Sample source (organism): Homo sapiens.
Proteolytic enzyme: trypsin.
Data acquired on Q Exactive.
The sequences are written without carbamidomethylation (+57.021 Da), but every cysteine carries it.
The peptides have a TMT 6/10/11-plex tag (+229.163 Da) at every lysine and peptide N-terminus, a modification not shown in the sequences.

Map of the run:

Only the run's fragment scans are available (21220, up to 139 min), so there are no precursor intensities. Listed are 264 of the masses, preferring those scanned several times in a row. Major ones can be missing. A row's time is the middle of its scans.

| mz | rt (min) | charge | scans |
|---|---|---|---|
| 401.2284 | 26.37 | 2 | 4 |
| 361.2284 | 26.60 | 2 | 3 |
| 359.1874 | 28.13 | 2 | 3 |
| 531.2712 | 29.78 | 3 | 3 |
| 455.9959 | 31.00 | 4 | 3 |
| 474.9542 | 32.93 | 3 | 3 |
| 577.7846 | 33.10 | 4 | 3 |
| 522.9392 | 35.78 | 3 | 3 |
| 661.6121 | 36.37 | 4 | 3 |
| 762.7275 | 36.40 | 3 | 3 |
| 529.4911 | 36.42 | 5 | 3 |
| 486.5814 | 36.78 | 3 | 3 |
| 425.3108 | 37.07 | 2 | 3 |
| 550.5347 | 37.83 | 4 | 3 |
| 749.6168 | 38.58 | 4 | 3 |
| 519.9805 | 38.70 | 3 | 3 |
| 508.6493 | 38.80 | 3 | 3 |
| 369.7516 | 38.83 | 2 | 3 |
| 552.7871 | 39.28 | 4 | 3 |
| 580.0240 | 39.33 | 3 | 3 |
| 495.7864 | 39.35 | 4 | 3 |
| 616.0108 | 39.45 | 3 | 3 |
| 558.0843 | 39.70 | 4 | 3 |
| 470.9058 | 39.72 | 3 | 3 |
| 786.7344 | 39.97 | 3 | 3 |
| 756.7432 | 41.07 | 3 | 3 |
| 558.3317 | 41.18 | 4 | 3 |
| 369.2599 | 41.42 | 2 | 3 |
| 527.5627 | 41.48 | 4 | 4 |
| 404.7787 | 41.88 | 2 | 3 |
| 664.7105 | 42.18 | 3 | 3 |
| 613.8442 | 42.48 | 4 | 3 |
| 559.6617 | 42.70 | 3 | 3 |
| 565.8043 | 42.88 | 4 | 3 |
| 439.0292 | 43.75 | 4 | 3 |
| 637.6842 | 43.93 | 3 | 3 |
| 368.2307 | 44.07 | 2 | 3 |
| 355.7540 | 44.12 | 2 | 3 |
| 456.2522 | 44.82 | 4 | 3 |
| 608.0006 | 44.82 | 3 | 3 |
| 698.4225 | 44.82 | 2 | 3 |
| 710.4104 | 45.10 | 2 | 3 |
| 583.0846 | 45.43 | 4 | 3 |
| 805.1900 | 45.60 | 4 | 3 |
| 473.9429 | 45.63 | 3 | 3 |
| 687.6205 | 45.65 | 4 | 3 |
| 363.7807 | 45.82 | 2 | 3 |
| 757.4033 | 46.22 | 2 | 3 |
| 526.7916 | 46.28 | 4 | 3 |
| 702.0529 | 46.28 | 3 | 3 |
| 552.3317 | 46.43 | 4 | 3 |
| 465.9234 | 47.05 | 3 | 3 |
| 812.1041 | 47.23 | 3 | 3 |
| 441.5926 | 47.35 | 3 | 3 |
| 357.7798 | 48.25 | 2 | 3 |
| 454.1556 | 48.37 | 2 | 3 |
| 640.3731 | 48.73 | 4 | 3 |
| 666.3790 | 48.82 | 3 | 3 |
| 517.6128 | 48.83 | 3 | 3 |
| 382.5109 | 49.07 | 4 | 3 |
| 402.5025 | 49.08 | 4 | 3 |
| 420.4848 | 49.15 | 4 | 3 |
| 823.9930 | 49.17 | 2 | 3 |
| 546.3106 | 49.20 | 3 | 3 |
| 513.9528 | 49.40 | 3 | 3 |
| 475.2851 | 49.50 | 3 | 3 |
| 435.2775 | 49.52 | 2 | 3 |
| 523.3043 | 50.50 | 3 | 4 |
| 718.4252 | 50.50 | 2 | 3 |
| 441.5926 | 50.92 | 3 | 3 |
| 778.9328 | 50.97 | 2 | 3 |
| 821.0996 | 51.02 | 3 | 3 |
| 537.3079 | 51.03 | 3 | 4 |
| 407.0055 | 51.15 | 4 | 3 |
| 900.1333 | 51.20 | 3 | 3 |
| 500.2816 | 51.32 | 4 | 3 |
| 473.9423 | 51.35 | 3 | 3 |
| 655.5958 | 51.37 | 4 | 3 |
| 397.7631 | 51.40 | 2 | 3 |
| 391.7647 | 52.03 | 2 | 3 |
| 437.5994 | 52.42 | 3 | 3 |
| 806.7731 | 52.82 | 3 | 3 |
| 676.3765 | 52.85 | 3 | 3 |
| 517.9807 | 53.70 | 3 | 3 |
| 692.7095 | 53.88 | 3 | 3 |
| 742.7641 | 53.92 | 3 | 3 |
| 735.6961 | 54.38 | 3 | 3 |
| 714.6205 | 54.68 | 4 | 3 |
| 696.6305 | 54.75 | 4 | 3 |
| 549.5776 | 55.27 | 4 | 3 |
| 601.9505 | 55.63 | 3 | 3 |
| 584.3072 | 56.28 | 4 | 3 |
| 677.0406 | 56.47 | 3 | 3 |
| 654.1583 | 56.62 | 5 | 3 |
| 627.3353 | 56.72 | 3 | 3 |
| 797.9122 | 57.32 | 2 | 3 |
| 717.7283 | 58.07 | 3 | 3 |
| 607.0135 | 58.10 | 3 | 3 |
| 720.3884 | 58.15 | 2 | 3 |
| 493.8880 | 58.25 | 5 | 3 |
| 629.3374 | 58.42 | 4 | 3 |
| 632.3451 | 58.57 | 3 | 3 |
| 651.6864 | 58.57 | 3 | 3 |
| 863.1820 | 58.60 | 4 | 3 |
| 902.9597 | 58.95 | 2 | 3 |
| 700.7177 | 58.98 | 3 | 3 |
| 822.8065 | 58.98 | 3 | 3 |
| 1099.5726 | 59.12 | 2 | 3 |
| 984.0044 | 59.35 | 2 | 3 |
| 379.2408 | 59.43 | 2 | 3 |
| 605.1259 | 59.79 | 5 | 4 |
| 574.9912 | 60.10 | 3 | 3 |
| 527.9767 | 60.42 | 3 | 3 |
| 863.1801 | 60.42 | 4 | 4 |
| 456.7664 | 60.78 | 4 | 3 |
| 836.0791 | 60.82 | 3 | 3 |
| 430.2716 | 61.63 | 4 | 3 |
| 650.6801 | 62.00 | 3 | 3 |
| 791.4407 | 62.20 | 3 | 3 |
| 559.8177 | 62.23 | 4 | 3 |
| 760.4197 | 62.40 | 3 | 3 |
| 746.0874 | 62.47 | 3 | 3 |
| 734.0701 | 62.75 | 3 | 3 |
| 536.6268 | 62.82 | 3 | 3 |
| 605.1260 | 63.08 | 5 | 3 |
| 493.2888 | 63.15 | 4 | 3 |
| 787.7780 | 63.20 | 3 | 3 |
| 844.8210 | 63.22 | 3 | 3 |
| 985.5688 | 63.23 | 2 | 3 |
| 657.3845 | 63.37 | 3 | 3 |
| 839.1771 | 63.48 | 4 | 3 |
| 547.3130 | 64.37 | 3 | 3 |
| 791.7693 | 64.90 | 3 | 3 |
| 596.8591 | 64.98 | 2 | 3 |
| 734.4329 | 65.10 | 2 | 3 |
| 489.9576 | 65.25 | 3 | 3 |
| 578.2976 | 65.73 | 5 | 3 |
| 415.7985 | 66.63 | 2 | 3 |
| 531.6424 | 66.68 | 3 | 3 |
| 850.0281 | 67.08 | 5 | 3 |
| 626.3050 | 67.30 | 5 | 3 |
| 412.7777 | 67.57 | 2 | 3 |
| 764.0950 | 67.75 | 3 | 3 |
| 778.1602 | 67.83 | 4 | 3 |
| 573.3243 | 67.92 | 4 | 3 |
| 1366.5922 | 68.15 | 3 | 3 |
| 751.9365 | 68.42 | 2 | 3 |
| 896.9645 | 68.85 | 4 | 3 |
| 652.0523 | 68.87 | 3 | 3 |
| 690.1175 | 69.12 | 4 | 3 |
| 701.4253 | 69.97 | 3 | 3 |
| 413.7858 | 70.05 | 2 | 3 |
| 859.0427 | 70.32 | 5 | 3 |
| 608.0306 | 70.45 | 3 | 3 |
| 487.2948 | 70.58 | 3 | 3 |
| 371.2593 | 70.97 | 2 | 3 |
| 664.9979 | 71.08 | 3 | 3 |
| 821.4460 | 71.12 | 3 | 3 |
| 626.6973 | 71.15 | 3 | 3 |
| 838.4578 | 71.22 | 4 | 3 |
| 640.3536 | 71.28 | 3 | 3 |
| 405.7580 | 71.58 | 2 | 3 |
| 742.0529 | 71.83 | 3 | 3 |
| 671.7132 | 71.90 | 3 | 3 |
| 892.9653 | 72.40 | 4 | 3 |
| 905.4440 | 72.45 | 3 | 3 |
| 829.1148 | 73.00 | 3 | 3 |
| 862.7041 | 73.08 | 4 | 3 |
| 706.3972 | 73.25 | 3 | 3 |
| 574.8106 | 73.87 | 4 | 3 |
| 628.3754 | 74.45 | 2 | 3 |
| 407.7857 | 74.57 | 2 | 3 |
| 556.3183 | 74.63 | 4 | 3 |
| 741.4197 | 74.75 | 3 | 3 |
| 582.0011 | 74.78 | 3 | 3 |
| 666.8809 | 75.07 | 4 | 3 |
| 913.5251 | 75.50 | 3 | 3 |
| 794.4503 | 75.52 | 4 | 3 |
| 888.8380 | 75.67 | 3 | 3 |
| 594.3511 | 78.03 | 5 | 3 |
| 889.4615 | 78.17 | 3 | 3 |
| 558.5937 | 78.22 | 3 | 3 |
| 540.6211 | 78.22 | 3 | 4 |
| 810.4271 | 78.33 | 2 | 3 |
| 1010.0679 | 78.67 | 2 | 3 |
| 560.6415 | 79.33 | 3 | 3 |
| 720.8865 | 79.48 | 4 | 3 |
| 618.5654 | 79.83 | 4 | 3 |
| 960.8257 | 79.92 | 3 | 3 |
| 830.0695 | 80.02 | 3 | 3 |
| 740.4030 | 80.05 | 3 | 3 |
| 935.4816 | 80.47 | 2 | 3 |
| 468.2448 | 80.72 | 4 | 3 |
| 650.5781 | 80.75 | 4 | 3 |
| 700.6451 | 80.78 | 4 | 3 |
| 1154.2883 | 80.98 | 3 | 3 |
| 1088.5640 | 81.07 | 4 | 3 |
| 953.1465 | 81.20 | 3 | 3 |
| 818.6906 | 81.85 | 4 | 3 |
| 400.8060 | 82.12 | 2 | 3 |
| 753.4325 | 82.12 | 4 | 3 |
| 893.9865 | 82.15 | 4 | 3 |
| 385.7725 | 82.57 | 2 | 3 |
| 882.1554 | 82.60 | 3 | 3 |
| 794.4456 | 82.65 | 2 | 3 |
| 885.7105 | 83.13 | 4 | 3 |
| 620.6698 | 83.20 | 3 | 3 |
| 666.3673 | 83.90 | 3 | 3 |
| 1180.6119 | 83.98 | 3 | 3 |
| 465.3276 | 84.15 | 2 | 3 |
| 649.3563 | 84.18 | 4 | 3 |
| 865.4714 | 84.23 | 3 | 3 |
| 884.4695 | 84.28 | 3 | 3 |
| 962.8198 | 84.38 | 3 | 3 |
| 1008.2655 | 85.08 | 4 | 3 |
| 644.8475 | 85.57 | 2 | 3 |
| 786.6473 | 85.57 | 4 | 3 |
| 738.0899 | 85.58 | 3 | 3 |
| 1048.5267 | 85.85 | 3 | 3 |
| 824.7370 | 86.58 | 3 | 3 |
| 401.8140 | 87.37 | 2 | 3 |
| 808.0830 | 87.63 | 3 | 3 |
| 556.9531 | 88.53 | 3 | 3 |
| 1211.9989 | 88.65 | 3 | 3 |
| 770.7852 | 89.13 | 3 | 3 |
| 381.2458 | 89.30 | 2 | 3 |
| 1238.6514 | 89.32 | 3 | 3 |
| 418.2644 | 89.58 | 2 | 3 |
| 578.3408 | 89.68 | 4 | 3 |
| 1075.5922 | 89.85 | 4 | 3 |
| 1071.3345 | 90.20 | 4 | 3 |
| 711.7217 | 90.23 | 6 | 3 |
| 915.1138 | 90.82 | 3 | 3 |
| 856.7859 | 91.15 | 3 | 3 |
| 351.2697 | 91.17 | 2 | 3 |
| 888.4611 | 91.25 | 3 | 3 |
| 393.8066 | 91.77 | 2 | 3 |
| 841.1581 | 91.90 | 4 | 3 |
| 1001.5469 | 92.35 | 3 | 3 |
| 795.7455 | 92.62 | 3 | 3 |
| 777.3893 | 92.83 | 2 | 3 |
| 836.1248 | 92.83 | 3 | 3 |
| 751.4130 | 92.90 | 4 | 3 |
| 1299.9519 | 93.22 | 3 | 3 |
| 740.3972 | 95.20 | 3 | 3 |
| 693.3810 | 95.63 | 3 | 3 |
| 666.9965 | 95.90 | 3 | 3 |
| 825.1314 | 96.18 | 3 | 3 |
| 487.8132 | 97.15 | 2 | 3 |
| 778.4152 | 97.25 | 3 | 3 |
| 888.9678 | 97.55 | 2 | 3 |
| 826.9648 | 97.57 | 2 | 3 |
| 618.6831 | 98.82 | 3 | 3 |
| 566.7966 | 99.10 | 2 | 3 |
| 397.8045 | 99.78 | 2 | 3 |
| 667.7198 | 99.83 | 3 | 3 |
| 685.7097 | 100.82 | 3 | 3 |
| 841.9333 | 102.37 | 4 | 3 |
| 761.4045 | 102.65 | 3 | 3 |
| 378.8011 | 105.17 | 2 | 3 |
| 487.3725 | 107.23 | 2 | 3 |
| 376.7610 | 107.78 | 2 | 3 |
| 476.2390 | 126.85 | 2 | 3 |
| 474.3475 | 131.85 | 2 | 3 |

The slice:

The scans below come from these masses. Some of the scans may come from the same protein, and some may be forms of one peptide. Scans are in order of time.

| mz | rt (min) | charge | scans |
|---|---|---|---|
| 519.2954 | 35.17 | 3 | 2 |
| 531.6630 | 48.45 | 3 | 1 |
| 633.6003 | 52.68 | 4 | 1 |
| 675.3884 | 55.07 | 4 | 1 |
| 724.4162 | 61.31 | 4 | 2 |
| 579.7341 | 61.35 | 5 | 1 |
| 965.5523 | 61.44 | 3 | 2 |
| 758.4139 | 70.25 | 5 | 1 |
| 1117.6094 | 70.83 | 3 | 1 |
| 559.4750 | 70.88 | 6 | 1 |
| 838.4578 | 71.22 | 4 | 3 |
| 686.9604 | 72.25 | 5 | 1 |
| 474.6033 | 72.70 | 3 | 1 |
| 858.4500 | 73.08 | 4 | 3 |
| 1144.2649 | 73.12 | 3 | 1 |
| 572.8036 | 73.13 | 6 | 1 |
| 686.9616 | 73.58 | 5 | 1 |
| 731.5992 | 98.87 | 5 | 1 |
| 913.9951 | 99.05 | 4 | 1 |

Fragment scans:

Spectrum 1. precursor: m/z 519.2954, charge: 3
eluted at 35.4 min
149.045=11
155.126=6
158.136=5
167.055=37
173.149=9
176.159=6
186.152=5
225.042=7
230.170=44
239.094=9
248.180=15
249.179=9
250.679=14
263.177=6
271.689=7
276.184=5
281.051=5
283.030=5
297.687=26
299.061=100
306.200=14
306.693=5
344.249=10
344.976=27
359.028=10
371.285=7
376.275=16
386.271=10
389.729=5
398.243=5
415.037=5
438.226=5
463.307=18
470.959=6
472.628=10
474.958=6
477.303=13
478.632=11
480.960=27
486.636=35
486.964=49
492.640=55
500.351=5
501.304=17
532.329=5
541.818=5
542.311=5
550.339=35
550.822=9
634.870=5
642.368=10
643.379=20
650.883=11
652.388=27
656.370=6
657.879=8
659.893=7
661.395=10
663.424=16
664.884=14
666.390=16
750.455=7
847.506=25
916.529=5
Interpreted peaks:
230.17 → intact tag
263.18 → b2-NH3²⁺
271.69 → b2²⁺
306.20 → b3-H3PO4²⁺
376.28 → y1
386.27 → b1
398.24 → b5-H3PO4²⁺
438.23 → b5-H2O²⁺
463.31 → y2
486.64 → parent-H3PO4³⁺
532.33 → y3-H2O
541.82 → b8-H3PO4²⁺
550.34 → y3
663.42 → y4
750.46 → y5
847.51 → y6
916.53 → y7-H3PO4
Best match: RRS[Phospho]PSLSSK, secure
Source protein: Serine/arginine repetitive matrix protein 1 (SRRM1, Q8IYB3)

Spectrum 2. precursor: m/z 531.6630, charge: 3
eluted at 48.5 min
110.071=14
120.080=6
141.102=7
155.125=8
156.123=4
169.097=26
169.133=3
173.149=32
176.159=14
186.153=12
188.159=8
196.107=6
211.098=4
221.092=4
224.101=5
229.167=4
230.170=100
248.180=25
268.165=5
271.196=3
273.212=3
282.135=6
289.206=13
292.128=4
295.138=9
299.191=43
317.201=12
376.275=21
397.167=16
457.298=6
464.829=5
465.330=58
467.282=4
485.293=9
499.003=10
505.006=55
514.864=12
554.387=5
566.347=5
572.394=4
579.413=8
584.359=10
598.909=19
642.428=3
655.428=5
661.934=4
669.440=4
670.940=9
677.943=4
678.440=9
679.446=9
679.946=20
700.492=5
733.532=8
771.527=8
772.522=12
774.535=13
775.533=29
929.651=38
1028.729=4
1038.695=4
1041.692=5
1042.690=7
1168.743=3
Interpreted peaks:
230.17 → intact tag
268.17 → internal PAV
376.28 → y1
397.17 → b1
465.33 → y4²⁺
467.28 → b3-H3PO4
499.00 → parent-H3PO4³⁺
514.86 → y5²⁺
554.39 → internal PVK
566.35 → b4-H3PO4
598.91 → y7²⁺
733.53 → y2
929.65 → y4
1028.73 → y5
Best match: S[Phospho]PAVPVKK, secure
Source protein: Serine/arginine repetitive matrix protein 1 (SRRM1, Q8IYB3)

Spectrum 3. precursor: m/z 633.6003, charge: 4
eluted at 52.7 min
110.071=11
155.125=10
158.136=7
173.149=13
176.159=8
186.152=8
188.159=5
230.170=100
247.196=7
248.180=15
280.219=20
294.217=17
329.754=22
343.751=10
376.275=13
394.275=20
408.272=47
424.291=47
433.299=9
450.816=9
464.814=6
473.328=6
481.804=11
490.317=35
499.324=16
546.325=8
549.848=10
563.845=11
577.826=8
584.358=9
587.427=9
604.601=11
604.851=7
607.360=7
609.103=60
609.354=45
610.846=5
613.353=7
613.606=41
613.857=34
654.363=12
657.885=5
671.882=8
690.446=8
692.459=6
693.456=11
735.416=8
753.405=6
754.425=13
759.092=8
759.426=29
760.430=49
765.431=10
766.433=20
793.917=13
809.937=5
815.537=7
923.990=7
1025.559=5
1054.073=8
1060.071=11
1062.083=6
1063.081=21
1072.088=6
Interpreted peaks:
230.17 → intact tag
294.22 → b1²⁺
343.75 → b2²⁺
376.28 → y1
408.27 → b3²⁺
424.29 → y4²⁺
433.30 → y2
464.81 → b4²⁺
481.80 → y5²⁺
490.32 → y3
499.32 → b5-H3PO4²⁺
546.33 → y6²⁺
563.85 → b6-H3PO4²⁺
587.43 → b1
607.36 → b7-H3PO4²⁺
609.10 → parent-H3PO4⁴⁺
609.35 → parent-H3PO4⁴⁺ isotope
610.85 → y7²⁺
654.36 → y8²⁺
671.88 → b8-H3PO4²⁺
793.92 → b10-H3PO4²⁺
809.94 → y11-H3PO4²⁺
815.54 → b3
923.99 → y13-H3PO4²⁺
Best match: KVELS[Phospho]ESEEDKGGK, secure
Source protein: Serine/arginine repetitive matrix protein 1 (SRRM1, Q8IYB3)

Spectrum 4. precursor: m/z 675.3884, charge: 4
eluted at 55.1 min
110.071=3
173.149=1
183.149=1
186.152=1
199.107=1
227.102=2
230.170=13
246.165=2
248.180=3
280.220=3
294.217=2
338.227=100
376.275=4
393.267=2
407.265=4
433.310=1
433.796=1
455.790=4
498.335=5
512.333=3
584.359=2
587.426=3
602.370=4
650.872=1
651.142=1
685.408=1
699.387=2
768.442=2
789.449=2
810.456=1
Interpreted peaks:
230.17 → intact tag
294.22 → b1²⁺
376.28 → y1
407.27 → b3²⁺
455.79 → b4²⁺
512.33 → b5²⁺
584.36 → y3-H2O
587.43 → b1
602.37 → y3
768.44 → y5-H3PO4
789.45 → y10-H3PO4²⁺
Best match: KPEPIPEPKEPS[Phospho]PEK, secure
Source protein: Serine/arginine repetitive matrix protein 1 (SRRM1, Q8IYB3)

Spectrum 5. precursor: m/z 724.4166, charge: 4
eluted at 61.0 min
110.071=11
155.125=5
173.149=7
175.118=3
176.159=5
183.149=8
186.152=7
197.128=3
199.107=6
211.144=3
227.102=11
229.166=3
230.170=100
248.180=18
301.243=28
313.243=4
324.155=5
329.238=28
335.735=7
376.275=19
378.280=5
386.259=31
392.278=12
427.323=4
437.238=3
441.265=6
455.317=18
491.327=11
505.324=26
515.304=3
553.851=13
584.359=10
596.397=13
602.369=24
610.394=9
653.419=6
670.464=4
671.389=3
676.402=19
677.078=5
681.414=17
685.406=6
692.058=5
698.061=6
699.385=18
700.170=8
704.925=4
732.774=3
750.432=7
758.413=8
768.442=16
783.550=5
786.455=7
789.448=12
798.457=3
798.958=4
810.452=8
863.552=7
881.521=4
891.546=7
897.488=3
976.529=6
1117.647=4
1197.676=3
Compared with scan 4, this peptide measures about 196.11 Da heavier. Recurring here: that scan's y1 and y3. Shifted by that mass, divided by the ion's charge: scan 4's b1 to 783.55 (b3 here), b1²⁺ to 392.28 (b3²⁺ here), b4²⁺ to 553.85 (b6²⁺ here), b5²⁺ to 610.39 (b7²⁺ here).
Interpreted peaks:
230.17 → intact tag
301.24 → a1
324.16 → internal PEP
329.24 → b1
376.28 → y1
392.28 → b3²⁺
437.24 → internal PEPI
553.85 → b6²⁺
584.36 → y3-H2O
602.37 → y3
610.39 → b7²⁺
671.39 → y4-H3PO4
676.40 → y8-H3PO4²⁺
677.08 → b12³⁺
681.41 → internal PKPE
768.44 → y5-H3PO4
783.55 → b3
789.45 → y10-H3PO4²⁺
810.45 → internal PEPKE
891.55 → internal PKPEPI
897.49 → y6-H3PO4
Best match: VPKPEPIPEPKEPS[Phospho]PEK, secure
Source protein: Serine/arginine repetitive matrix protein 1 (SRRM1, Q8IYB3)

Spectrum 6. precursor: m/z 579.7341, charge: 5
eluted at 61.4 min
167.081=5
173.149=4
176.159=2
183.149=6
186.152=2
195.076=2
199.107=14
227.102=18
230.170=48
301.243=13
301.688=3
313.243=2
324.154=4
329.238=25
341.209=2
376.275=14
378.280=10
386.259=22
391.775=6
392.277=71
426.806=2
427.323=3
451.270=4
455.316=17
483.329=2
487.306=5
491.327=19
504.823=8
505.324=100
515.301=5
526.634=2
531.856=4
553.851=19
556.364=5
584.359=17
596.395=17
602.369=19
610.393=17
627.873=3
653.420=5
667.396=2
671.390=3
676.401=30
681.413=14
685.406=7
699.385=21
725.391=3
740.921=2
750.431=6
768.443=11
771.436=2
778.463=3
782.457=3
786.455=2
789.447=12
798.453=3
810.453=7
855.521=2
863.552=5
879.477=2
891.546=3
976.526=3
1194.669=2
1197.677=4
Same neutral mass as scan 5, at another charge and at about the same time. Shared peaks include that scan's b1, b3²⁺, b6²⁺, b7²⁺, y1 and y3.
Interpreted peaks:
199.11 → internal PE-CO
227.10 → internal PE
230.17 → intact tag
301.24 → a1
301.69 → y3²⁺
324.15 → internal PEP
329.24 → b1
376.28 → y1
392.28 → b3²⁺
427.32 → internal PK-CO
455.32 → internal PK
487.31 → y2-H2O
553.85 → b6²⁺
584.36 → y3-H2O
602.37 → y3
610.39 → b7²⁺
627.87 → y7-H3PO4²⁺
671.39 → y4-H3PO4
676.40 → y8-H3PO4²⁺
681.41 → internal PKPE
725.39 → y8²⁺
740.92 → y9-H3PO4²⁺
768.44 → y5-H3PO4
778.46 → internal PKPEP
789.45 → y10-H3PO4²⁺
810.45 → internal PEPKE
891.55 → internal PKPEPI
Best match: VPKPEPIPEPKEPS[Phospho]PEK, secure
Source protein: Serine/arginine repetitive matrix protein 1 (SRRM1, Q8IYB3)

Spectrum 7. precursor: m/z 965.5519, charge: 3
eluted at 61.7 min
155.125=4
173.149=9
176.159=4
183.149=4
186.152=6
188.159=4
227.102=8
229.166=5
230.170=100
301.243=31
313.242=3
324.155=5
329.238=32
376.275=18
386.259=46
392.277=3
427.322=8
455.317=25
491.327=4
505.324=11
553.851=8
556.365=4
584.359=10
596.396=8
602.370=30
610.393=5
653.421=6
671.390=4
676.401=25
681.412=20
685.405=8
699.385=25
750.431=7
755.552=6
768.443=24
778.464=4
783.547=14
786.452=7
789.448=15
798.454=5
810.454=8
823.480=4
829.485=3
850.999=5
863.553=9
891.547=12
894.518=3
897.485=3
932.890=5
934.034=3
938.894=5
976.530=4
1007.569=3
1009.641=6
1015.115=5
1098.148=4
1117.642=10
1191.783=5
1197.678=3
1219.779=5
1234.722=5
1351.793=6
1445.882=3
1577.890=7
The same neutral mass as scan 6, in a different charge state and at about the same time. Shared peaks include that scan's b1, b3²⁺, b6²⁺, b7²⁺, y1 and y3.
Interpreted peaks:
227.10 → internal PE
230.17 → intact tag
301.24 → a1
324.16 → internal PEP
329.24 → b1
376.28 → y1
392.28 → b3²⁺
427.32 → internal PK-CO
455.32 → internal PK
553.85 → b6²⁺
584.36 → y3-H2O
602.37 → y3
610.39 → b7²⁺
671.39 → y4-H3PO4
676.40 → y8-H3PO4²⁺
681.41 → internal PKPE
755.55 → a3
768.44 → y5-H3PO4
778.46 → internal PKPEP
783.55 → b3
789.45 → y10-H3PO4²⁺
810.45 → internal PEPKE
891.55 → internal PKPEPI
894.52 → y12-H3PO4²⁺
897.49 → y6-H3PO4
932.89 → parent-H3PO4³⁺
1007.57 → y14-H3PO4²⁺
1009.64 → b5
1015.12 → b12²⁺
1098.15 → b14-H3PO4²⁺
1191.78 → a7
1219.78 → b7
1234.72 → y16-H3PO4²⁺
1351.79 → y8-H3PO4
1445.88 → b9
1577.89 → y10-H3PO4
Best match: VPKPEPIPEPKEPS[Phospho]PEK, secure
Source protein: Serine/arginine repetitive matrix protein 1 (SRRM1, Q8IYB3)

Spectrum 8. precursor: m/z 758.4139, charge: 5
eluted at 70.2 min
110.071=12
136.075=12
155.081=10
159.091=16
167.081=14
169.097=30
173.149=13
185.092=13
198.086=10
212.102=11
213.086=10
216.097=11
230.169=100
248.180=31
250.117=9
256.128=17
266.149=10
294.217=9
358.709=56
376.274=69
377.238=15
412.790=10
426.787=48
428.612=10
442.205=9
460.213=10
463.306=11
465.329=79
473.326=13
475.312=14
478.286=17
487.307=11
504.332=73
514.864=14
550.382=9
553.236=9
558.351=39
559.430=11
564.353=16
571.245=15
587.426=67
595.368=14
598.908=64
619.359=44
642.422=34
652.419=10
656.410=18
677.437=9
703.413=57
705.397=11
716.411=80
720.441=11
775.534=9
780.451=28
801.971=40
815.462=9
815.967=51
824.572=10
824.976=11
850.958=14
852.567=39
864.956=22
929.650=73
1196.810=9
Interpreted peaks:
159.09 → imm(W)
230.17 → intact tag
256.13 → internal SPA
266.15 → internal PPA
294.22 → b1²⁺
376.27 → y1
426.79 → b4²⁺
442.21 → internal WSPA
465.33 → y4²⁺
475.31 → b5²⁺
514.86 → y5²⁺
550.38 → y6²⁺
558.35 → b7-H3PO4²⁺
559.43 → a1
587.43 → b1
598.91 → y7²⁺
642.42 → y8²⁺
656.41 → b9-H3PO4²⁺
705.40 → b9²⁺
720.44 → b10-H3PO4²⁺
824.57 → a4
852.57 → b4
929.65 → y4
1196.81 → y7
Best match: KPPAPPS[Phospho]PVQSQS[Phospho]PSTNWSPAVPVKK, uncertain or KPPAPPS[Phospho]PVQSQSPS[Phospho]TNWSPAVPVKK, outside chance or KPPAPPS[Phospho]PVQSQSPST[Phospho]NWSPAVPVKK, outside chance or KPPAPPS[Phospho]PVQS[Phospho]QSPSTNWSPAVPVKK, outside chance
Source protein: Serine/arginine repetitive matrix protein 1 (SRRM1, Q8IYB3)

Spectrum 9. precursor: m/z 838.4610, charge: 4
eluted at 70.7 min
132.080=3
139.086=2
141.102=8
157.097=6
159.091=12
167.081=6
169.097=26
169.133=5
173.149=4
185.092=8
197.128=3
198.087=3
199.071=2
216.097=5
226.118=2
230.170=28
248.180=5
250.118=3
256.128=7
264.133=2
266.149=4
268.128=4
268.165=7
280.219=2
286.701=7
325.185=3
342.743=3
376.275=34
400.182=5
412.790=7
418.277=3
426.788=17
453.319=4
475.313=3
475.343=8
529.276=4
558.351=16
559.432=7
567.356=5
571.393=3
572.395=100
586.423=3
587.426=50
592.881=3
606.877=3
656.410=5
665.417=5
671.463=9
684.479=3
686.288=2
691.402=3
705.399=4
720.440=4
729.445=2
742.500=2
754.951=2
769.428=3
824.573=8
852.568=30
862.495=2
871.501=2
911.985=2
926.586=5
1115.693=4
Interpreted peaks:
141.10 → internal PA-CO
157.10 → internal SP-CO
159.09 → imm(W)
167.08 → internal SP-H2O
169.10 → internal PA
169.13 → internal PV-CO
185.09 → internal SP
197.13 → internal PV
198.09 → internal QS-H2O
216.10 → internal QS
230.17 → intact tag
256.13 → internal SPA
266.15 → internal PPA
268.17 → internal PAV
286.70 → y3²⁺
325.19 → internal PVQ
342.74 → b2²⁺
376.28 → y1
400.18 → internal SQSP
418.28 → b4-NH3²⁺
426.79 → b4²⁺
475.31 → b5²⁺
475.34 → y2
558.35 → b7-H3PO4²⁺
559.43 → a1
572.40 → y3
587.43 → b1
606.88 → b8-H3PO4²⁺
656.41 → b9-H3PO4²⁺
671.46 → y4
684.48 → b2
686.29 → internal PPS[Phospho]PVQ
705.40 → b9²⁺
720.44 → b10-H3PO4²⁺
742.50 → y5
769.43 → b10²⁺
824.57 → a4
852.57 → b4
871.50 → b13-H3PO4²⁺
911.99 → b13-NH3²⁺
926.59 → y7
1115.69 → b7-H3PO4
Best match: KPPAPPS[Phospho]PVQSQSPSTNWSPAVPVK, secure
Source protein: Serine/arginine repetitive matrix protein 1 (SRRM1, Q8IYB3)

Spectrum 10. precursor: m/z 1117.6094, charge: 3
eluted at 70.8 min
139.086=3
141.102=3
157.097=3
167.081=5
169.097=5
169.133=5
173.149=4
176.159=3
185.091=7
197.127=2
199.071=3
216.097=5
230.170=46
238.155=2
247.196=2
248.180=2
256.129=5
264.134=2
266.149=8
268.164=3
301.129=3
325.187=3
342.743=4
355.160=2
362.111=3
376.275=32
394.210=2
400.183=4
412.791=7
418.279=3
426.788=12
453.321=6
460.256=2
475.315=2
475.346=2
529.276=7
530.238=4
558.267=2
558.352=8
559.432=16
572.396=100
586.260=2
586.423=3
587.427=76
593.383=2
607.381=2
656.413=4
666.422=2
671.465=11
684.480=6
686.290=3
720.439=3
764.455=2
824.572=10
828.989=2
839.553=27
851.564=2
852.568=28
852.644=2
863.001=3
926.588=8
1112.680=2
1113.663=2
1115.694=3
The same neutral mass as scan 9, in a different charge state and at about the same time. Shared peaks include that scan's b4, b4²⁺, b5²⁺, y1, y2, y3, y4 and y7.
Interpreted peaks:
141.10 → internal PA-CO
157.10 → internal SP-CO
167.08 → internal SP-H2O
169.10 → internal PA
169.13 → internal PV-CO
185.09 → internal SP
197.13 → internal PV
216.10 → internal QS
230.17 → intact tag
256.13 → internal SPA
266.15 → internal PPA
268.16 → internal PAV
301.13 → internal NW
325.19 → internal PVQ
342.74 → b2²⁺
362.11 → internal PPS[Phospho]
376.28 → y1
400.18 → internal SQSP
418.28 → b4-NH3²⁺
426.79 → b4²⁺
460.26 → internal PPAPP
475.32 → b5²⁺
475.35 → y2
558.35 → b7-H3PO4²⁺
559.43 → a1
572.40 → y3
586.26 → internal PSTNW
587.43 → b1
656.41 → b9-H3PO4²⁺
671.47 → y4
684.48 → b2
686.29 → internal PPS[Phospho]PVQ
720.44 → b10-H3PO4²⁺
824.57 → a4
839.55 → y6
852.57 → b4
926.59 → y7
1115.69 → b7-H3PO4
Best match: KPPAPPS[Phospho]PVQSQSPSTNWSPAVPVK, secure
Source protein: Serine/arginine repetitive matrix protein 1 (SRRM1, Q8IYB3)

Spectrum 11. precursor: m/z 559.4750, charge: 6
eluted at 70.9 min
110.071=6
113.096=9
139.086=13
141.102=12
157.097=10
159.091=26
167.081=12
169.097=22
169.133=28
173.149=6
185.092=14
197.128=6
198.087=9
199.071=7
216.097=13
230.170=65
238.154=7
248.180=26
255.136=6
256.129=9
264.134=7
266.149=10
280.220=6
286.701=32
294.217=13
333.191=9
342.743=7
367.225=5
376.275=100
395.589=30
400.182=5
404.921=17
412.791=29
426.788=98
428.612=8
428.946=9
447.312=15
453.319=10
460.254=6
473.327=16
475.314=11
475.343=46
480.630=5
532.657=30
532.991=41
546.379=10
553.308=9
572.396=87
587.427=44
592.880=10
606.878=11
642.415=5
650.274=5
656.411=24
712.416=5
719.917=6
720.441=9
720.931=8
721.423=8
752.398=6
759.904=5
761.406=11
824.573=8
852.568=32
Interpreted peaks:
141.10 → internal PA-CO
157.10 → internal SP-CO
159.09 → imm(W)
167.08 → internal SP-H2O
169.10 → internal PA
169.13 → internal PV-CO
185.09 → internal SP
197.13 → internal PV
198.09 → internal QS-H2O
216.10 → internal QS
230.17 → intact tag
256.13 → internal SPA
266.15 → internal PPA
286.70 → y3²⁺
294.22 → b1²⁺
342.74 → b2²⁺
376.28 → y1
400.18 → internal SQSP
426.79 → b4²⁺
460.25 → internal PPAPP
475.31 → b5²⁺
475.34 → y2
572.40 → y3
587.43 → b1
606.88 → b8-H3PO4²⁺
656.41 → b9-H3PO4²⁺
720.44 → b10-H3PO4²⁺
824.57 → a4
852.57 → b4
Best match: KPPAPPS[Phospho]PVQSQSPSTNWSPAVPVK selected as M+1, probable
Source protein: Serine/arginine repetitive matrix protein 1 (SRRM1, Q8IYB3)

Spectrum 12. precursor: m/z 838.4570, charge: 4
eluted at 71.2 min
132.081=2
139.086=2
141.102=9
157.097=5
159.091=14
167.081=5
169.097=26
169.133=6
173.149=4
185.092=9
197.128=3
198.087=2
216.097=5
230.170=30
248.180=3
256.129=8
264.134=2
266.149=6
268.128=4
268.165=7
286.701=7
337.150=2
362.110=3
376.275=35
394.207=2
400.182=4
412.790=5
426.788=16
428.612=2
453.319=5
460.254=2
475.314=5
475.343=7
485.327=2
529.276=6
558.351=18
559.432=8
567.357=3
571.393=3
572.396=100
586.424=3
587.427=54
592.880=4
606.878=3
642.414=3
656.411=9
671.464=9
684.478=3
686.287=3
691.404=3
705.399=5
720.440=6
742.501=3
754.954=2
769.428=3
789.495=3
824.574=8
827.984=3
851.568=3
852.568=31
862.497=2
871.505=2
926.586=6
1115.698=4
The same neutral mass as scan 10, at another charge and at about the same time. Shared peaks include that scan's b4, b4²⁺, b5²⁺, y1, y2, y3, y4 and y7.
Interpreted peaks:
141.10 → internal PA-CO
157.10 → internal SP-CO
159.09 → imm(W)
167.08 → internal SP-H2O
169.10 → internal PA
169.13 → internal PV-CO
185.09 → internal SP
197.13 → internal PV
198.09 → internal QS-H2O
216.10 → internal QS
230.17 → intact tag
256.13 → internal SPA
266.15 → internal PPA
268.17 → internal PAV
286.70 → y3²⁺
362.11 → internal PPS[Phospho]
376.28 → y1
400.18 → internal SQSP
426.79 → b4²⁺
460.25 → internal PPAPP
475.31 → b5²⁺
475.34 → y2
558.35 → b7-H3PO4²⁺
559.43 → a1
572.40 → y3
587.43 → b1
606.88 → b8-H3PO4²⁺
656.41 → b9-H3PO4²⁺
671.46 → y4
684.48 → b2
686.29 → internal PPS[Phospho]PVQ
705.40 → b9²⁺
720.44 → b10-H3PO4²⁺
742.50 → y5
769.43 → b10²⁺
824.57 → a4
827.98 → b12-H3PO4²⁺
852.57 → b4
871.51 → b13-H3PO4²⁺
926.59 → y7
1115.70 → b7-H3PO4
Best match: KPPAPPS[Phospho]PVQSQSPSTNWSPAVPVK, secure
Source protein: Serine/arginine repetitive matrix protein 1 (SRRM1, Q8IYB3)

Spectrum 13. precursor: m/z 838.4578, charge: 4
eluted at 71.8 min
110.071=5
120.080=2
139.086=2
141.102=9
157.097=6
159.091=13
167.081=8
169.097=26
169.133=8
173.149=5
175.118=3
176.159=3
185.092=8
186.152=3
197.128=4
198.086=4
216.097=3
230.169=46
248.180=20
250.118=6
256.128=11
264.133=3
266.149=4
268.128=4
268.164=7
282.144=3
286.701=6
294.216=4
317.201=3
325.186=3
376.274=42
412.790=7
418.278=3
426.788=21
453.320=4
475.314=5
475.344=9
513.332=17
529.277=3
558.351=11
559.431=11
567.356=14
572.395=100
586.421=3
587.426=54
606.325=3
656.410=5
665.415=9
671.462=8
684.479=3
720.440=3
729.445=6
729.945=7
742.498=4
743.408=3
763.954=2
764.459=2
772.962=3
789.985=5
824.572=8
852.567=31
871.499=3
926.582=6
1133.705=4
Same precursor as scan 12. A modification may sit on another residue here, which would move the fragments between the two sites. The peaks in common include scan 12's b5²⁺, y1, y2, y3, y3²⁺, y4, y5 and y7.
Interpreted peaks:
141.10 → internal PA-CO
157.10 → internal PS-CO
159.09 → imm(W)
167.08 → internal PS-H2O
169.10 → internal PA
169.13 → internal PV-CO
185.09 → internal PS
197.13 → internal PV
198.09 → internal QS-H2O
216.10 → internal QS
230.17 → intact tag
256.13 → internal SPA
264.13 → internal PPS-H2O
266.15 → internal PPA
268.16 → internal PAV
282.14 → internal PPS
286.70 → y3²⁺
294.22 → b1²⁺
325.19 → internal PVQ
376.27 → y1
418.28 → b4-NH3²⁺
426.79 → b4²⁺
475.31 → b5²⁺
475.34 → y2
558.35 → b7-H2O²⁺
559.43 → a1
567.36 → b7²⁺
572.40 → y3
587.43 → b1
606.33 → internal PPSPVQ
656.41 → b9-H2O²⁺
665.42 → b9²⁺
671.46 → y4
684.48 → b2
720.44 → b10-H2O²⁺
729.45 → b10²⁺
729.95 → b10²⁺ isotope
742.50 → y5
763.95 → b11-H2O²⁺
764.46 → b11-H2O²⁺ isotope
772.96 → b11²⁺
824.57 → a4
852.57 → b4
871.50 → b13-H3PO4²⁺
926.58 → y7
1133.71 → b7
Best match: KPPAPPSPVQSQS[Phospho]PSTNWSPAVPVK, favoured or KPPAPPSPVQS[Phospho]QSPSTNWSPAVPVK, outside chance
Source protein: Serine/arginine repetitive matrix protein 1 (SRRM1, Q8IYB3)

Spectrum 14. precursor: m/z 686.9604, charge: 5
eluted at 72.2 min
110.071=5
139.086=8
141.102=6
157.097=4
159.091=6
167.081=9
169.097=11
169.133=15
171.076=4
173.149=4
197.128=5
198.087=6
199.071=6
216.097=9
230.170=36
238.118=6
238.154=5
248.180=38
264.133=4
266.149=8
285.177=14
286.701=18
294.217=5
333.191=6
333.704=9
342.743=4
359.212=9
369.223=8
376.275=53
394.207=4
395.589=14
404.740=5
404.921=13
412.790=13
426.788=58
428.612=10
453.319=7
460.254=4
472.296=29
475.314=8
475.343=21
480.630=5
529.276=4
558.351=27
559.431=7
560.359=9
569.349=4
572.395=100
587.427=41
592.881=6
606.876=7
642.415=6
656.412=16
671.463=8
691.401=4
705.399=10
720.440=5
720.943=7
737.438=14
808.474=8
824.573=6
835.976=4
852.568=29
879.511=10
Relative to scan 9, this peptide measures about 79.95 Da heavier. The peaks in common include scan 9's b4²⁺, b5²⁺, b9²⁺, y1, y2, y3, y3²⁺ and y4.
Interpreted peaks:
141.10 → internal PA-CO
159.09 → imm(W)
169.10 → internal PA
169.13 → internal PV-CO
197.13 → internal PV
198.09 → internal QS-H2O
216.10 → internal QS
230.17 → intact tag
266.15 → internal PPA
286.70 → y3²⁺
294.22 → b1²⁺
342.74 → b2²⁺
376.28 → y1
426.79 → b4²⁺
460.25 → internal PPAPP
475.31 → b5²⁺
475.34 → y2
558.35 → b7-H3PO4²⁺
559.43 → a1
572.40 → y3
587.43 → b1
606.88 → b8-H3PO4²⁺
656.41 → b9-H3PO4²⁺
671.46 → y4
705.40 → b9²⁺
720.44 → b10-H3PO4²⁺
720.94 → b10-H3PO4²⁺ isotope
824.57 → a4
852.57 → b4
Best match: KPPAPPS[Phospho]PVQSQS[Phospho]PSTNWSPAVPVK, uncertain or KPPAPPS[Phospho]PVQSQSPSTNWS[Phospho]PAVPVK, outside chance or KPPAPPS[Phospho]PVQSQSPS[Phospho]TNWSPAVPVK, outside chance or KPPAPPS[Phospho]PVQS[Phospho]QSPSTNWSPAVPVK, outside chance
Source protein: Serine/arginine repetitive matrix protein 1 (SRRM1, Q8IYB3)

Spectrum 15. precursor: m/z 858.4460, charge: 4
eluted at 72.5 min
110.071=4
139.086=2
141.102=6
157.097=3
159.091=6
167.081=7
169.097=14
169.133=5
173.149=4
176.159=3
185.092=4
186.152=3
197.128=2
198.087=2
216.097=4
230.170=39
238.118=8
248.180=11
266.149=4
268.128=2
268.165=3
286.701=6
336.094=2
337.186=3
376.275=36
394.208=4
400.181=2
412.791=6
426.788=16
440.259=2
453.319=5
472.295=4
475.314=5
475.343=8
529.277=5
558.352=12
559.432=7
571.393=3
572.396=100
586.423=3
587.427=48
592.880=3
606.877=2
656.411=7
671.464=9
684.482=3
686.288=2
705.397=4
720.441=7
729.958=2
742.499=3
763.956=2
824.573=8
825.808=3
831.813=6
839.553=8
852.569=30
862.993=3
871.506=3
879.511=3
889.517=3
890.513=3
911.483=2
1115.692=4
Interpreted peaks:
141.10 → internal PA-CO
157.10 → internal SP-CO
159.09 → imm(W)
167.08 → internal SP-H2O
169.10 → internal PA
169.13 → internal PV-CO
185.09 → internal SP
197.13 → internal PV
198.09 → internal QS-H2O
216.10 → internal QS
230.17 → intact tag
266.15 → internal PPA
268.17 → internal PAV
286.70 → y3²⁺
336.09 → internal S[Phospho]PA
376.28 → y1
400.18 → internal SQSP
426.79 → b4²⁺
475.31 → b5²⁺
475.34 → y2
558.35 → b7-H3PO4²⁺
559.43 → a1
572.40 → y3
587.43 → b1
606.88 → b8-H3PO4²⁺
656.41 → b9-H3PO4²⁺
671.46 → y4
684.48 → b2
686.29 → internal PPS[Phospho]PVQ
705.40 → b9²⁺
720.44 → b10-H3PO4²⁺
742.50 → y5
763.96 → b11-H3PO4²⁺
824.57 → a4
839.55 → y6
852.57 → b4
871.51 → b13-H3PO4²⁺
911.48 → b13-H2O²⁺
1115.69 → b7-H3PO4
Best match: KPPAPPS[Phospho]PVQSQSPSTNWS[Phospho]PAVPVK, uncertain or KPPAPPS[Phospho]PVQSQS[Phospho]PSTNWSPAVPVK, uncertain or KPPAPPS[Phospho]PVQSQSPST[Phospho]NWSPAVPVK, outside chance or KPPAPPS[Phospho]PVQSQSPS[Phospho]TNWSPAVPVK, outside chance
Source protein: Serine/arginine repetitive matrix protein 1 (SRRM1, Q8IYB3)

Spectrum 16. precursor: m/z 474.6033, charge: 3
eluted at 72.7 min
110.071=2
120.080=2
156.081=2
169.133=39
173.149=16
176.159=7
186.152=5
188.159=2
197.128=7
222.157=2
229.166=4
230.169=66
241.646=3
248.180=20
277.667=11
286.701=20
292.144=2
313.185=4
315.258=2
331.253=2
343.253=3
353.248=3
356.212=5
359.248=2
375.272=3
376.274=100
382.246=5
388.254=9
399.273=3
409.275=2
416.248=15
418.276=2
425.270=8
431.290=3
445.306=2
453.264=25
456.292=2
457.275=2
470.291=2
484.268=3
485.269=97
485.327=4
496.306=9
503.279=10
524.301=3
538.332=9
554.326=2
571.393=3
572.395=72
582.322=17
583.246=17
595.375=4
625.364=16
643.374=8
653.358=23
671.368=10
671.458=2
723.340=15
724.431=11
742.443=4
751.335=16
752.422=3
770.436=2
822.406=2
Compared with scan 12, this peptide measures about 1929.01 Da lighter. The peaks in common include that scan's y1, y3, y3²⁺ and y4.
Interpreted peaks:
169.13 → internal VP-CO
197.13 → internal VP
230.17 → intact tag
286.70 → y3²⁺
359.25 → y1-NH3
376.27 → y1
388.25 → a1
416.25 → b1
485.27 → b2-H3PO4
572.40 → y3
582.32 → b3-H3PO4
583.25 → b2
653.36 → b4-H3PO4
671.46 → y4
723.34 → a4
751.34 → b4
752.42 → b5-H3PO4
Best match: WS[Phospho]PAVPVK, secure
Source protein: Serine/arginine repetitive matrix protein 1 (SRRM1, Q8IYB3)

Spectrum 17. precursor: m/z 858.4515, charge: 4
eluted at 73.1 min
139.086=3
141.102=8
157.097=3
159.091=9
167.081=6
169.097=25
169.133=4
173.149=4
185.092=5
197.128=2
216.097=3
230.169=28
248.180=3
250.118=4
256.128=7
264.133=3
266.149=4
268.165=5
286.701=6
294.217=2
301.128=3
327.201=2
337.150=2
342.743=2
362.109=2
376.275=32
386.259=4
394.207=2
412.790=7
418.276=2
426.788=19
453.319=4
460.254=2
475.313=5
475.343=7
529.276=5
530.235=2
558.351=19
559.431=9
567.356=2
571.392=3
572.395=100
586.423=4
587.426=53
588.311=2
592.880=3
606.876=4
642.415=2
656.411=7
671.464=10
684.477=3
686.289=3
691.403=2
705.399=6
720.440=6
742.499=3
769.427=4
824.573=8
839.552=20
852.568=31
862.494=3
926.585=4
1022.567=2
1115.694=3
Compared with scan 9, this peptide measures about 79.96 Da heavier. Recurring here: scan 9's b10²⁺, y1, y2, y3, y3²⁺, y4, y5 and y7.
Interpreted peaks:
141.10 → internal PA-CO
157.10 → internal PS-CO
159.09 → imm(W)
167.08 → internal PS-H2O
169.10 → internal PA
169.13 → internal PV-CO
185.09 → internal PS
197.13 → internal PV
216.10 → internal QS
230.17 → intact tag
256.13 → internal SPA
266.15 → internal PPA
268.17 → internal PAV
286.70 → y3²⁺
294.22 → b1²⁺
301.13 → internal NW
342.74 → b2²⁺
362.11 → internal PPS[Phospho]
376.28 → y1
418.28 → b4-NH3²⁺
426.79 → b4²⁺
460.25 → internal PPAPP
475.31 → b5²⁺
475.34 → y2
558.35 → b7-H3PO4²⁺
559.43 → a1
572.40 → y3
587.43 → b1
606.88 → b8-H3PO4²⁺
656.41 → b9-H3PO4²⁺
671.46 → y4
684.48 → b2
686.29 → internal PPS[Phospho]PVQ
705.40 → b9²⁺
720.44 → b10-H3PO4²⁺
742.50 → y5
769.43 → b10²⁺
824.57 → a4
839.55 → y6
852.57 → b4
926.59 → y7
1115.69 → b7-H3PO4
Best match: KPPAPPS[Phospho]PVQSQS[Phospho]PSTNWSPAVPVK, favoured or KPPAPPS[Phospho]PVQSQSPS[Phospho]TNWSPAVPVK, outside chance or KPPAPPS[Phospho]PVQSQSPST[Phospho]NWSPAVPVK, outside chance or KPPAPPS[Phospho]PVQS[Phospho]QSPSTNWSPAVPVK, outside chance
Source protein: Serine/arginine repetitive matrix protein 1 (SRRM1, Q8IYB3)

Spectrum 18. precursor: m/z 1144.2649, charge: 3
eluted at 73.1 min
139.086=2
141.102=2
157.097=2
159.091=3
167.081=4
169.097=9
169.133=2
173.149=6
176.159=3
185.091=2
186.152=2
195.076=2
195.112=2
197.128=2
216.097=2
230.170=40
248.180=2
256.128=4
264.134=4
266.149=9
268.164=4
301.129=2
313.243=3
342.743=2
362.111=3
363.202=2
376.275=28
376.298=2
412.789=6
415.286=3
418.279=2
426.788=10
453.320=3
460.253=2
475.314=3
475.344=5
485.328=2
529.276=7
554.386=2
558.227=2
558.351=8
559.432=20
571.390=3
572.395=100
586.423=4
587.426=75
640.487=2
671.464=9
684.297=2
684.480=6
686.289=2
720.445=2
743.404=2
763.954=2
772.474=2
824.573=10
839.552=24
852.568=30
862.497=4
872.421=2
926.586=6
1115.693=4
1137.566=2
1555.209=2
Interpreted peaks:
141.10 → internal PA-CO
157.10 → internal PS-CO
159.09 → imm(W)
167.08 → internal PS-H2O
169.10 → internal PA
169.13 → internal PV-CO
185.09 → internal PS
195.11 → internal PP
197.13 → internal PV
216.10 → internal QS
230.17 → intact tag
256.13 → internal SPA
266.15 → internal PPA
268.16 → internal PAV
301.13 → internal NW
342.74 → b2²⁺
362.11 → internal PPS[Phospho]
363.20 → internal PPAP
376.28 → y1
418.28 → b4-NH3²⁺
426.79 → b4²⁺
460.25 → internal PPAPP
475.31 → b5²⁺
475.34 → y2
554.39 → y3-H2O
558.23 → internal PPS[Phospho]PV
558.35 → b7-H3PO4²⁺
559.43 → a1
572.40 → y3
587.43 → b1
671.46 → y4
684.48 → b2
686.29 → internal PPS[Phospho]PVQ
720.45 → b10-H3PO4²⁺
763.95 → b11-H3PO4²⁺
824.57 → a4
839.55 → y6
852.57 → b4
926.59 → y7
1115.69 → b7-H3PO4
Best match: KPPAPPS[Phospho]PVQSQS[Phospho]PSTNWSPAVPVK, uncertain or KPPAPPS[Phospho]PVQSQSPS[Phospho]TNWSPAVPVK, outside chance or KPPAPPS[Phospho]PVQSQSPST[Phospho]NWSPAVPVK, outside chance
Source protein: Serine/arginine repetitive matrix protein 1 (SRRM1, Q8IYB3)

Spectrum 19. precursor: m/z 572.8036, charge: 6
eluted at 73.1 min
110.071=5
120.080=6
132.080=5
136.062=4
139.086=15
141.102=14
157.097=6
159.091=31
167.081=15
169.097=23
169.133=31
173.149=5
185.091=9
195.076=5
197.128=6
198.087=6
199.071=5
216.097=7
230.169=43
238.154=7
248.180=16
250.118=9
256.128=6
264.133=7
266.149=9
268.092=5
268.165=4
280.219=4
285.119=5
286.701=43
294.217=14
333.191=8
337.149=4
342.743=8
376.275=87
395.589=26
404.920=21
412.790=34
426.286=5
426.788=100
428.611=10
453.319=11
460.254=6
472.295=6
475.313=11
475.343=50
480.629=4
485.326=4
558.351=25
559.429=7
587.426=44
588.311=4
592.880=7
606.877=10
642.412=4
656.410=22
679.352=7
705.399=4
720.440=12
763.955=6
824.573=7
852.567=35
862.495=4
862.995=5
Interpreted peaks:
141.10 → internal PA-CO
157.10 → internal PS-CO
159.09 → imm(W)
167.08 → internal PS-H2O
169.10 → internal PA
169.13 → internal PV-CO
185.09 → internal PS
197.13 → internal PV
198.09 → internal QS-H2O
216.10 → internal QS
230.17 → intact tag
256.13 → internal SPA
266.15 → internal PPA
268.17 → internal PAV
286.70 → y3²⁺
294.22 → b1²⁺
342.74 → b2²⁺
376.28 → y1
426.79 → b4²⁺
460.25 → internal PPAPP
475.31 → b5²⁺
475.34 → y2
558.35 → b7-H3PO4²⁺
559.43 → a1
587.43 → b1
606.88 → b8-H3PO4²⁺
656.41 → b9-H3PO4²⁺
705.40 → b9²⁺
720.44 → b10-H3PO4²⁺
763.96 → b11-H3PO4²⁺
824.57 → a4
852.57 → b4
Best match: KPPAPPS[Phospho]PVQSQS[Phospho]PSTNWSPAVPVK selected as M+1, uncertain or KPPAPPS[Phospho]PVQSQSPSTNWS[Phospho]PAVPVK selected as M+1, outside chance or KPPAPPS[Phospho]PVQSQSPS[Phospho]TNWSPAVPVK selected as M+1, outside chance or KPPAPPS[Phospho]PVQSQSPST[Phospho]NWSPAVPVK selected as M+1, outside chance
Source protein: Serine/arginine repetitive matrix protein 1 (SRRM1, Q8IYB3)

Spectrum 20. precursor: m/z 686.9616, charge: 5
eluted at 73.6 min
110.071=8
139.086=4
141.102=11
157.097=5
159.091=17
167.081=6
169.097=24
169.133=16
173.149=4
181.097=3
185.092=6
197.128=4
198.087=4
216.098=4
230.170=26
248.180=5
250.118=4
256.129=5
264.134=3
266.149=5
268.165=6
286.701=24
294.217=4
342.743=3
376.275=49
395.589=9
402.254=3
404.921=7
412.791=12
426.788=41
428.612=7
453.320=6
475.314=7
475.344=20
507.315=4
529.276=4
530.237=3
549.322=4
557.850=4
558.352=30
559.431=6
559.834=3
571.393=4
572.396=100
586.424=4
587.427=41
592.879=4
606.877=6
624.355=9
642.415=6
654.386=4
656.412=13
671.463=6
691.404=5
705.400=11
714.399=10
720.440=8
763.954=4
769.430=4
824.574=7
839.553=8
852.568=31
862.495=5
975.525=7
Compared with scan 9, this peptide measures about 79.96 Da heavier. Shared peaks include scan 9's b5²⁺, b9²⁺, b10²⁺, y1, y2, y3, y3²⁺ and y4.
Interpreted peaks:
141.10 → internal PA-CO
157.10 → internal SP-CO
159.09 → imm(W)
167.08 → internal SP-H2O
169.10 → internal PA
169.13 → internal PV-CO
185.09 → internal SP
197.13 → internal PV
198.09 → internal QS-H2O
216.10 → internal QS
230.17 → intact tag
266.15 → internal PPA
268.17 → internal PAV
286.70 → y3²⁺
294.22 → b1²⁺
342.74 → b2²⁺
376.28 → y1
426.79 → b4²⁺
475.31 → b5²⁺
475.34 → y2
558.35 → b7-H3PO4²⁺
559.43 → a1
572.40 → y3
587.43 → b1
606.88 → b8-H3PO4²⁺
656.41 → b9-H3PO4²⁺
671.46 → y4
705.40 → b9²⁺
720.44 → b10-H3PO4²⁺
763.95 → b11-H3PO4²⁺
769.43 → b10²⁺
824.57 → a4
839.55 → y6
852.57 → b4
Best match: KPPAPPS[Phospho]PVQSQSPSTNWS[Phospho]PAVPVK, uncertain or KPPAPPS[Phospho]PVQSQS[Phospho]PSTNWSPAVPVK, outside chance or KPPAPPS[Phospho]PVQSQSPS[Phospho]TNWSPAVPVK, outside chance or KPPAPPS[Phospho]PVQSQSPST[Phospho]NWSPAVPVK, outside chance
Source protein: Serine/arginine repetitive matrix protein 1 (SRRM1, Q8IYB3)

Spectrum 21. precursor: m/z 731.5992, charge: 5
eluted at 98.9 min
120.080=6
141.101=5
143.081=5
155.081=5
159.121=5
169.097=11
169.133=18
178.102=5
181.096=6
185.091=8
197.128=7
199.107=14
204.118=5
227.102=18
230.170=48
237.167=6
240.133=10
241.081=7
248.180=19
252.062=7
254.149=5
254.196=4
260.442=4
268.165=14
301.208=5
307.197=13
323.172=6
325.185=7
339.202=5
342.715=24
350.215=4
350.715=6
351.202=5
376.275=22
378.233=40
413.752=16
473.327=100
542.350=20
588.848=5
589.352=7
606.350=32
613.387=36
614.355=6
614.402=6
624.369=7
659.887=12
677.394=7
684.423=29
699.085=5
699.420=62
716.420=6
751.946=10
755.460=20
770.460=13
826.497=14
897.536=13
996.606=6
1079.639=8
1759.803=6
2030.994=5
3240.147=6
Interpreted peaks:
141.10 → internal PA-CO
143.08 → internal AA
169.10 → internal PA
169.13 → internal PV-CO
197.13 → internal PV
199.11 → internal EP-CO
227.10 → internal EP
230.17 → intact tag
237.17 → y2²⁺
240.13 → internal PAA
268.17 → internal PVA
301.21 → b1
339.20 → internal PVAA
350.22 → y4²⁺
350.72 → y4²⁺ isotope
376.28 → y1
473.33 → y2
542.35 → b4
613.39 → b5
684.42 → b6
699.42 → y4
755.46 → b7
770.46 → y5
826.50 → b8
897.54 → b9
996.61 → b10
1079.64 → b11-H3PO4
Best match: AVAAAAAAAVT[Phospho]PAAIAAATTTLAQEEPVAAPEPK selected as M+1, probable
Source protein: Serine/arginine repetitive matrix protein 1 (SRRM1, Q8IYB3)

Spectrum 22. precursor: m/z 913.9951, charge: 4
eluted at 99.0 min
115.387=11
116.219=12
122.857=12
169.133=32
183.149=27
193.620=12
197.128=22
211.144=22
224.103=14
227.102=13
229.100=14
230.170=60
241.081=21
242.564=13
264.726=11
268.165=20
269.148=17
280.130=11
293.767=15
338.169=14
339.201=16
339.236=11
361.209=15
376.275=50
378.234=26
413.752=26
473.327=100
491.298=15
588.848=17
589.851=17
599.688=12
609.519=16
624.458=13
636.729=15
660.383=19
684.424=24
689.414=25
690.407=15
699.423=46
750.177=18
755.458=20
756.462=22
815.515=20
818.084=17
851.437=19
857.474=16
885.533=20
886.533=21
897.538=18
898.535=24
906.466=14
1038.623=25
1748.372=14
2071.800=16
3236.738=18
Interpreted peaks:
230.17 → intact tag
268.17 → internal PVA
339.20 → internal PVAA
376.28 → y1
473.33 → y2
684.42 → b6
699.42 → y4
755.46 → b7
897.54 → b9
Best match: AVAAAAAAAVT[Phospho]PAAIAAATTTLAQEEPVAAPEPK, uncertain
Source protein: Serine/arginine repetitive matrix protein 1 (SRRM1, Q8IYB3), if the peptide is right

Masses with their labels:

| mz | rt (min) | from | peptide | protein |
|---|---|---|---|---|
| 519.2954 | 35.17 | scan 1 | RRS[Phospho]PSLSSK | SRRM1 |
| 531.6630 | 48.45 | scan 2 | S[Phospho]PAVPVKK | SRRM1 |
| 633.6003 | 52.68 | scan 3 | KVELS[Phospho]ESEEDKGGK | SRRM1 |
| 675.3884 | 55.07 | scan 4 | KPEPIPEPKEPS[Phospho]PEK | SRRM1 |
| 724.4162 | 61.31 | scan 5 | VPKPEPIPEPKEPS[Phospho]PEK | SRRM1 |
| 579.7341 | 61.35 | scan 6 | VPKPEPIPEPKEPS[Phospho]PEK | SRRM1 |
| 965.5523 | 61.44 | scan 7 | VPKPEPIPEPKEPS[Phospho]PEK | SRRM1 |
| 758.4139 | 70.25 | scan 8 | KPPAPPS[Phospho]PVQSQS[Phospho]PSTNWSPAVPVKK (site uncertain) | SRRM1 |
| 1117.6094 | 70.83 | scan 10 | KPPAPPS[Phospho]PVQSQSPSTNWSPAVPVK | SRRM1 |
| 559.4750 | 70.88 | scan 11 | KPPAPPS[Phospho]PVQSQSPSTNWSPAVPVK selected as M+1 | SRRM1 |
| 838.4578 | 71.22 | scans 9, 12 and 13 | KPPAPPS[Phospho]PVQSQSPSTNWSPAVPVK | SRRM1 |
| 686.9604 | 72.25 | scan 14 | KPPAPPS[Phospho]PVQSQS[Phospho]PSTNWSPAVPVK (site uncertain) | SRRM1 |
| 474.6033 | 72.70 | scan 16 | WS[Phospho]PAVPVK | SRRM1 |
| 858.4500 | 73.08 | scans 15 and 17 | KPPAPPS[Phospho]PVQSQS[Phospho]PSTNWSPAVPVK (site uncertain) | SRRM1 |
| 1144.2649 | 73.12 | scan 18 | KPPAPPS[Phospho]PVQSQS[Phospho]PSTNWSPAVPVK (site uncertain) | SRRM1 |
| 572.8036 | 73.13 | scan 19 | KPPAPPS[Phospho]PVQSQS[Phospho]PSTNWSPAVPVK selected as M+1 (site uncertain) | SRRM1 |
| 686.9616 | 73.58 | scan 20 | KPPAPPS[Phospho]PVQSQSPSTNWS[Phospho]PAVPVK (site uncertain) | SRRM1 |
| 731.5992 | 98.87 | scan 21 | AVAAAAAAAVT[Phospho]PAAIAAATTTLAQEEPVAAPEPK selected as M+1 | SRRM1 |
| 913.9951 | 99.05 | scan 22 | AVAAAAAAAVT[Phospho]PAAIAAATTTLAQEEPVAAPEPK (uncertain) | SRRM1, if the peptide is right |

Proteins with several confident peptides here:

- Scans 1, 2, 3, 4, 5, 6, 7, 8, 9, 10, 11, 12, 13, 14, 15, 16, 17, 18, 19, 20 and 21: 9 peptides of Serine/arginine repetitive matrix protein 1 (SRRM1, Q8IYB3). These scans cover residues 247-263, 459-472, 651-659, 763-788 and 836-869 of its 904 residues. Scan 22 may belong here too.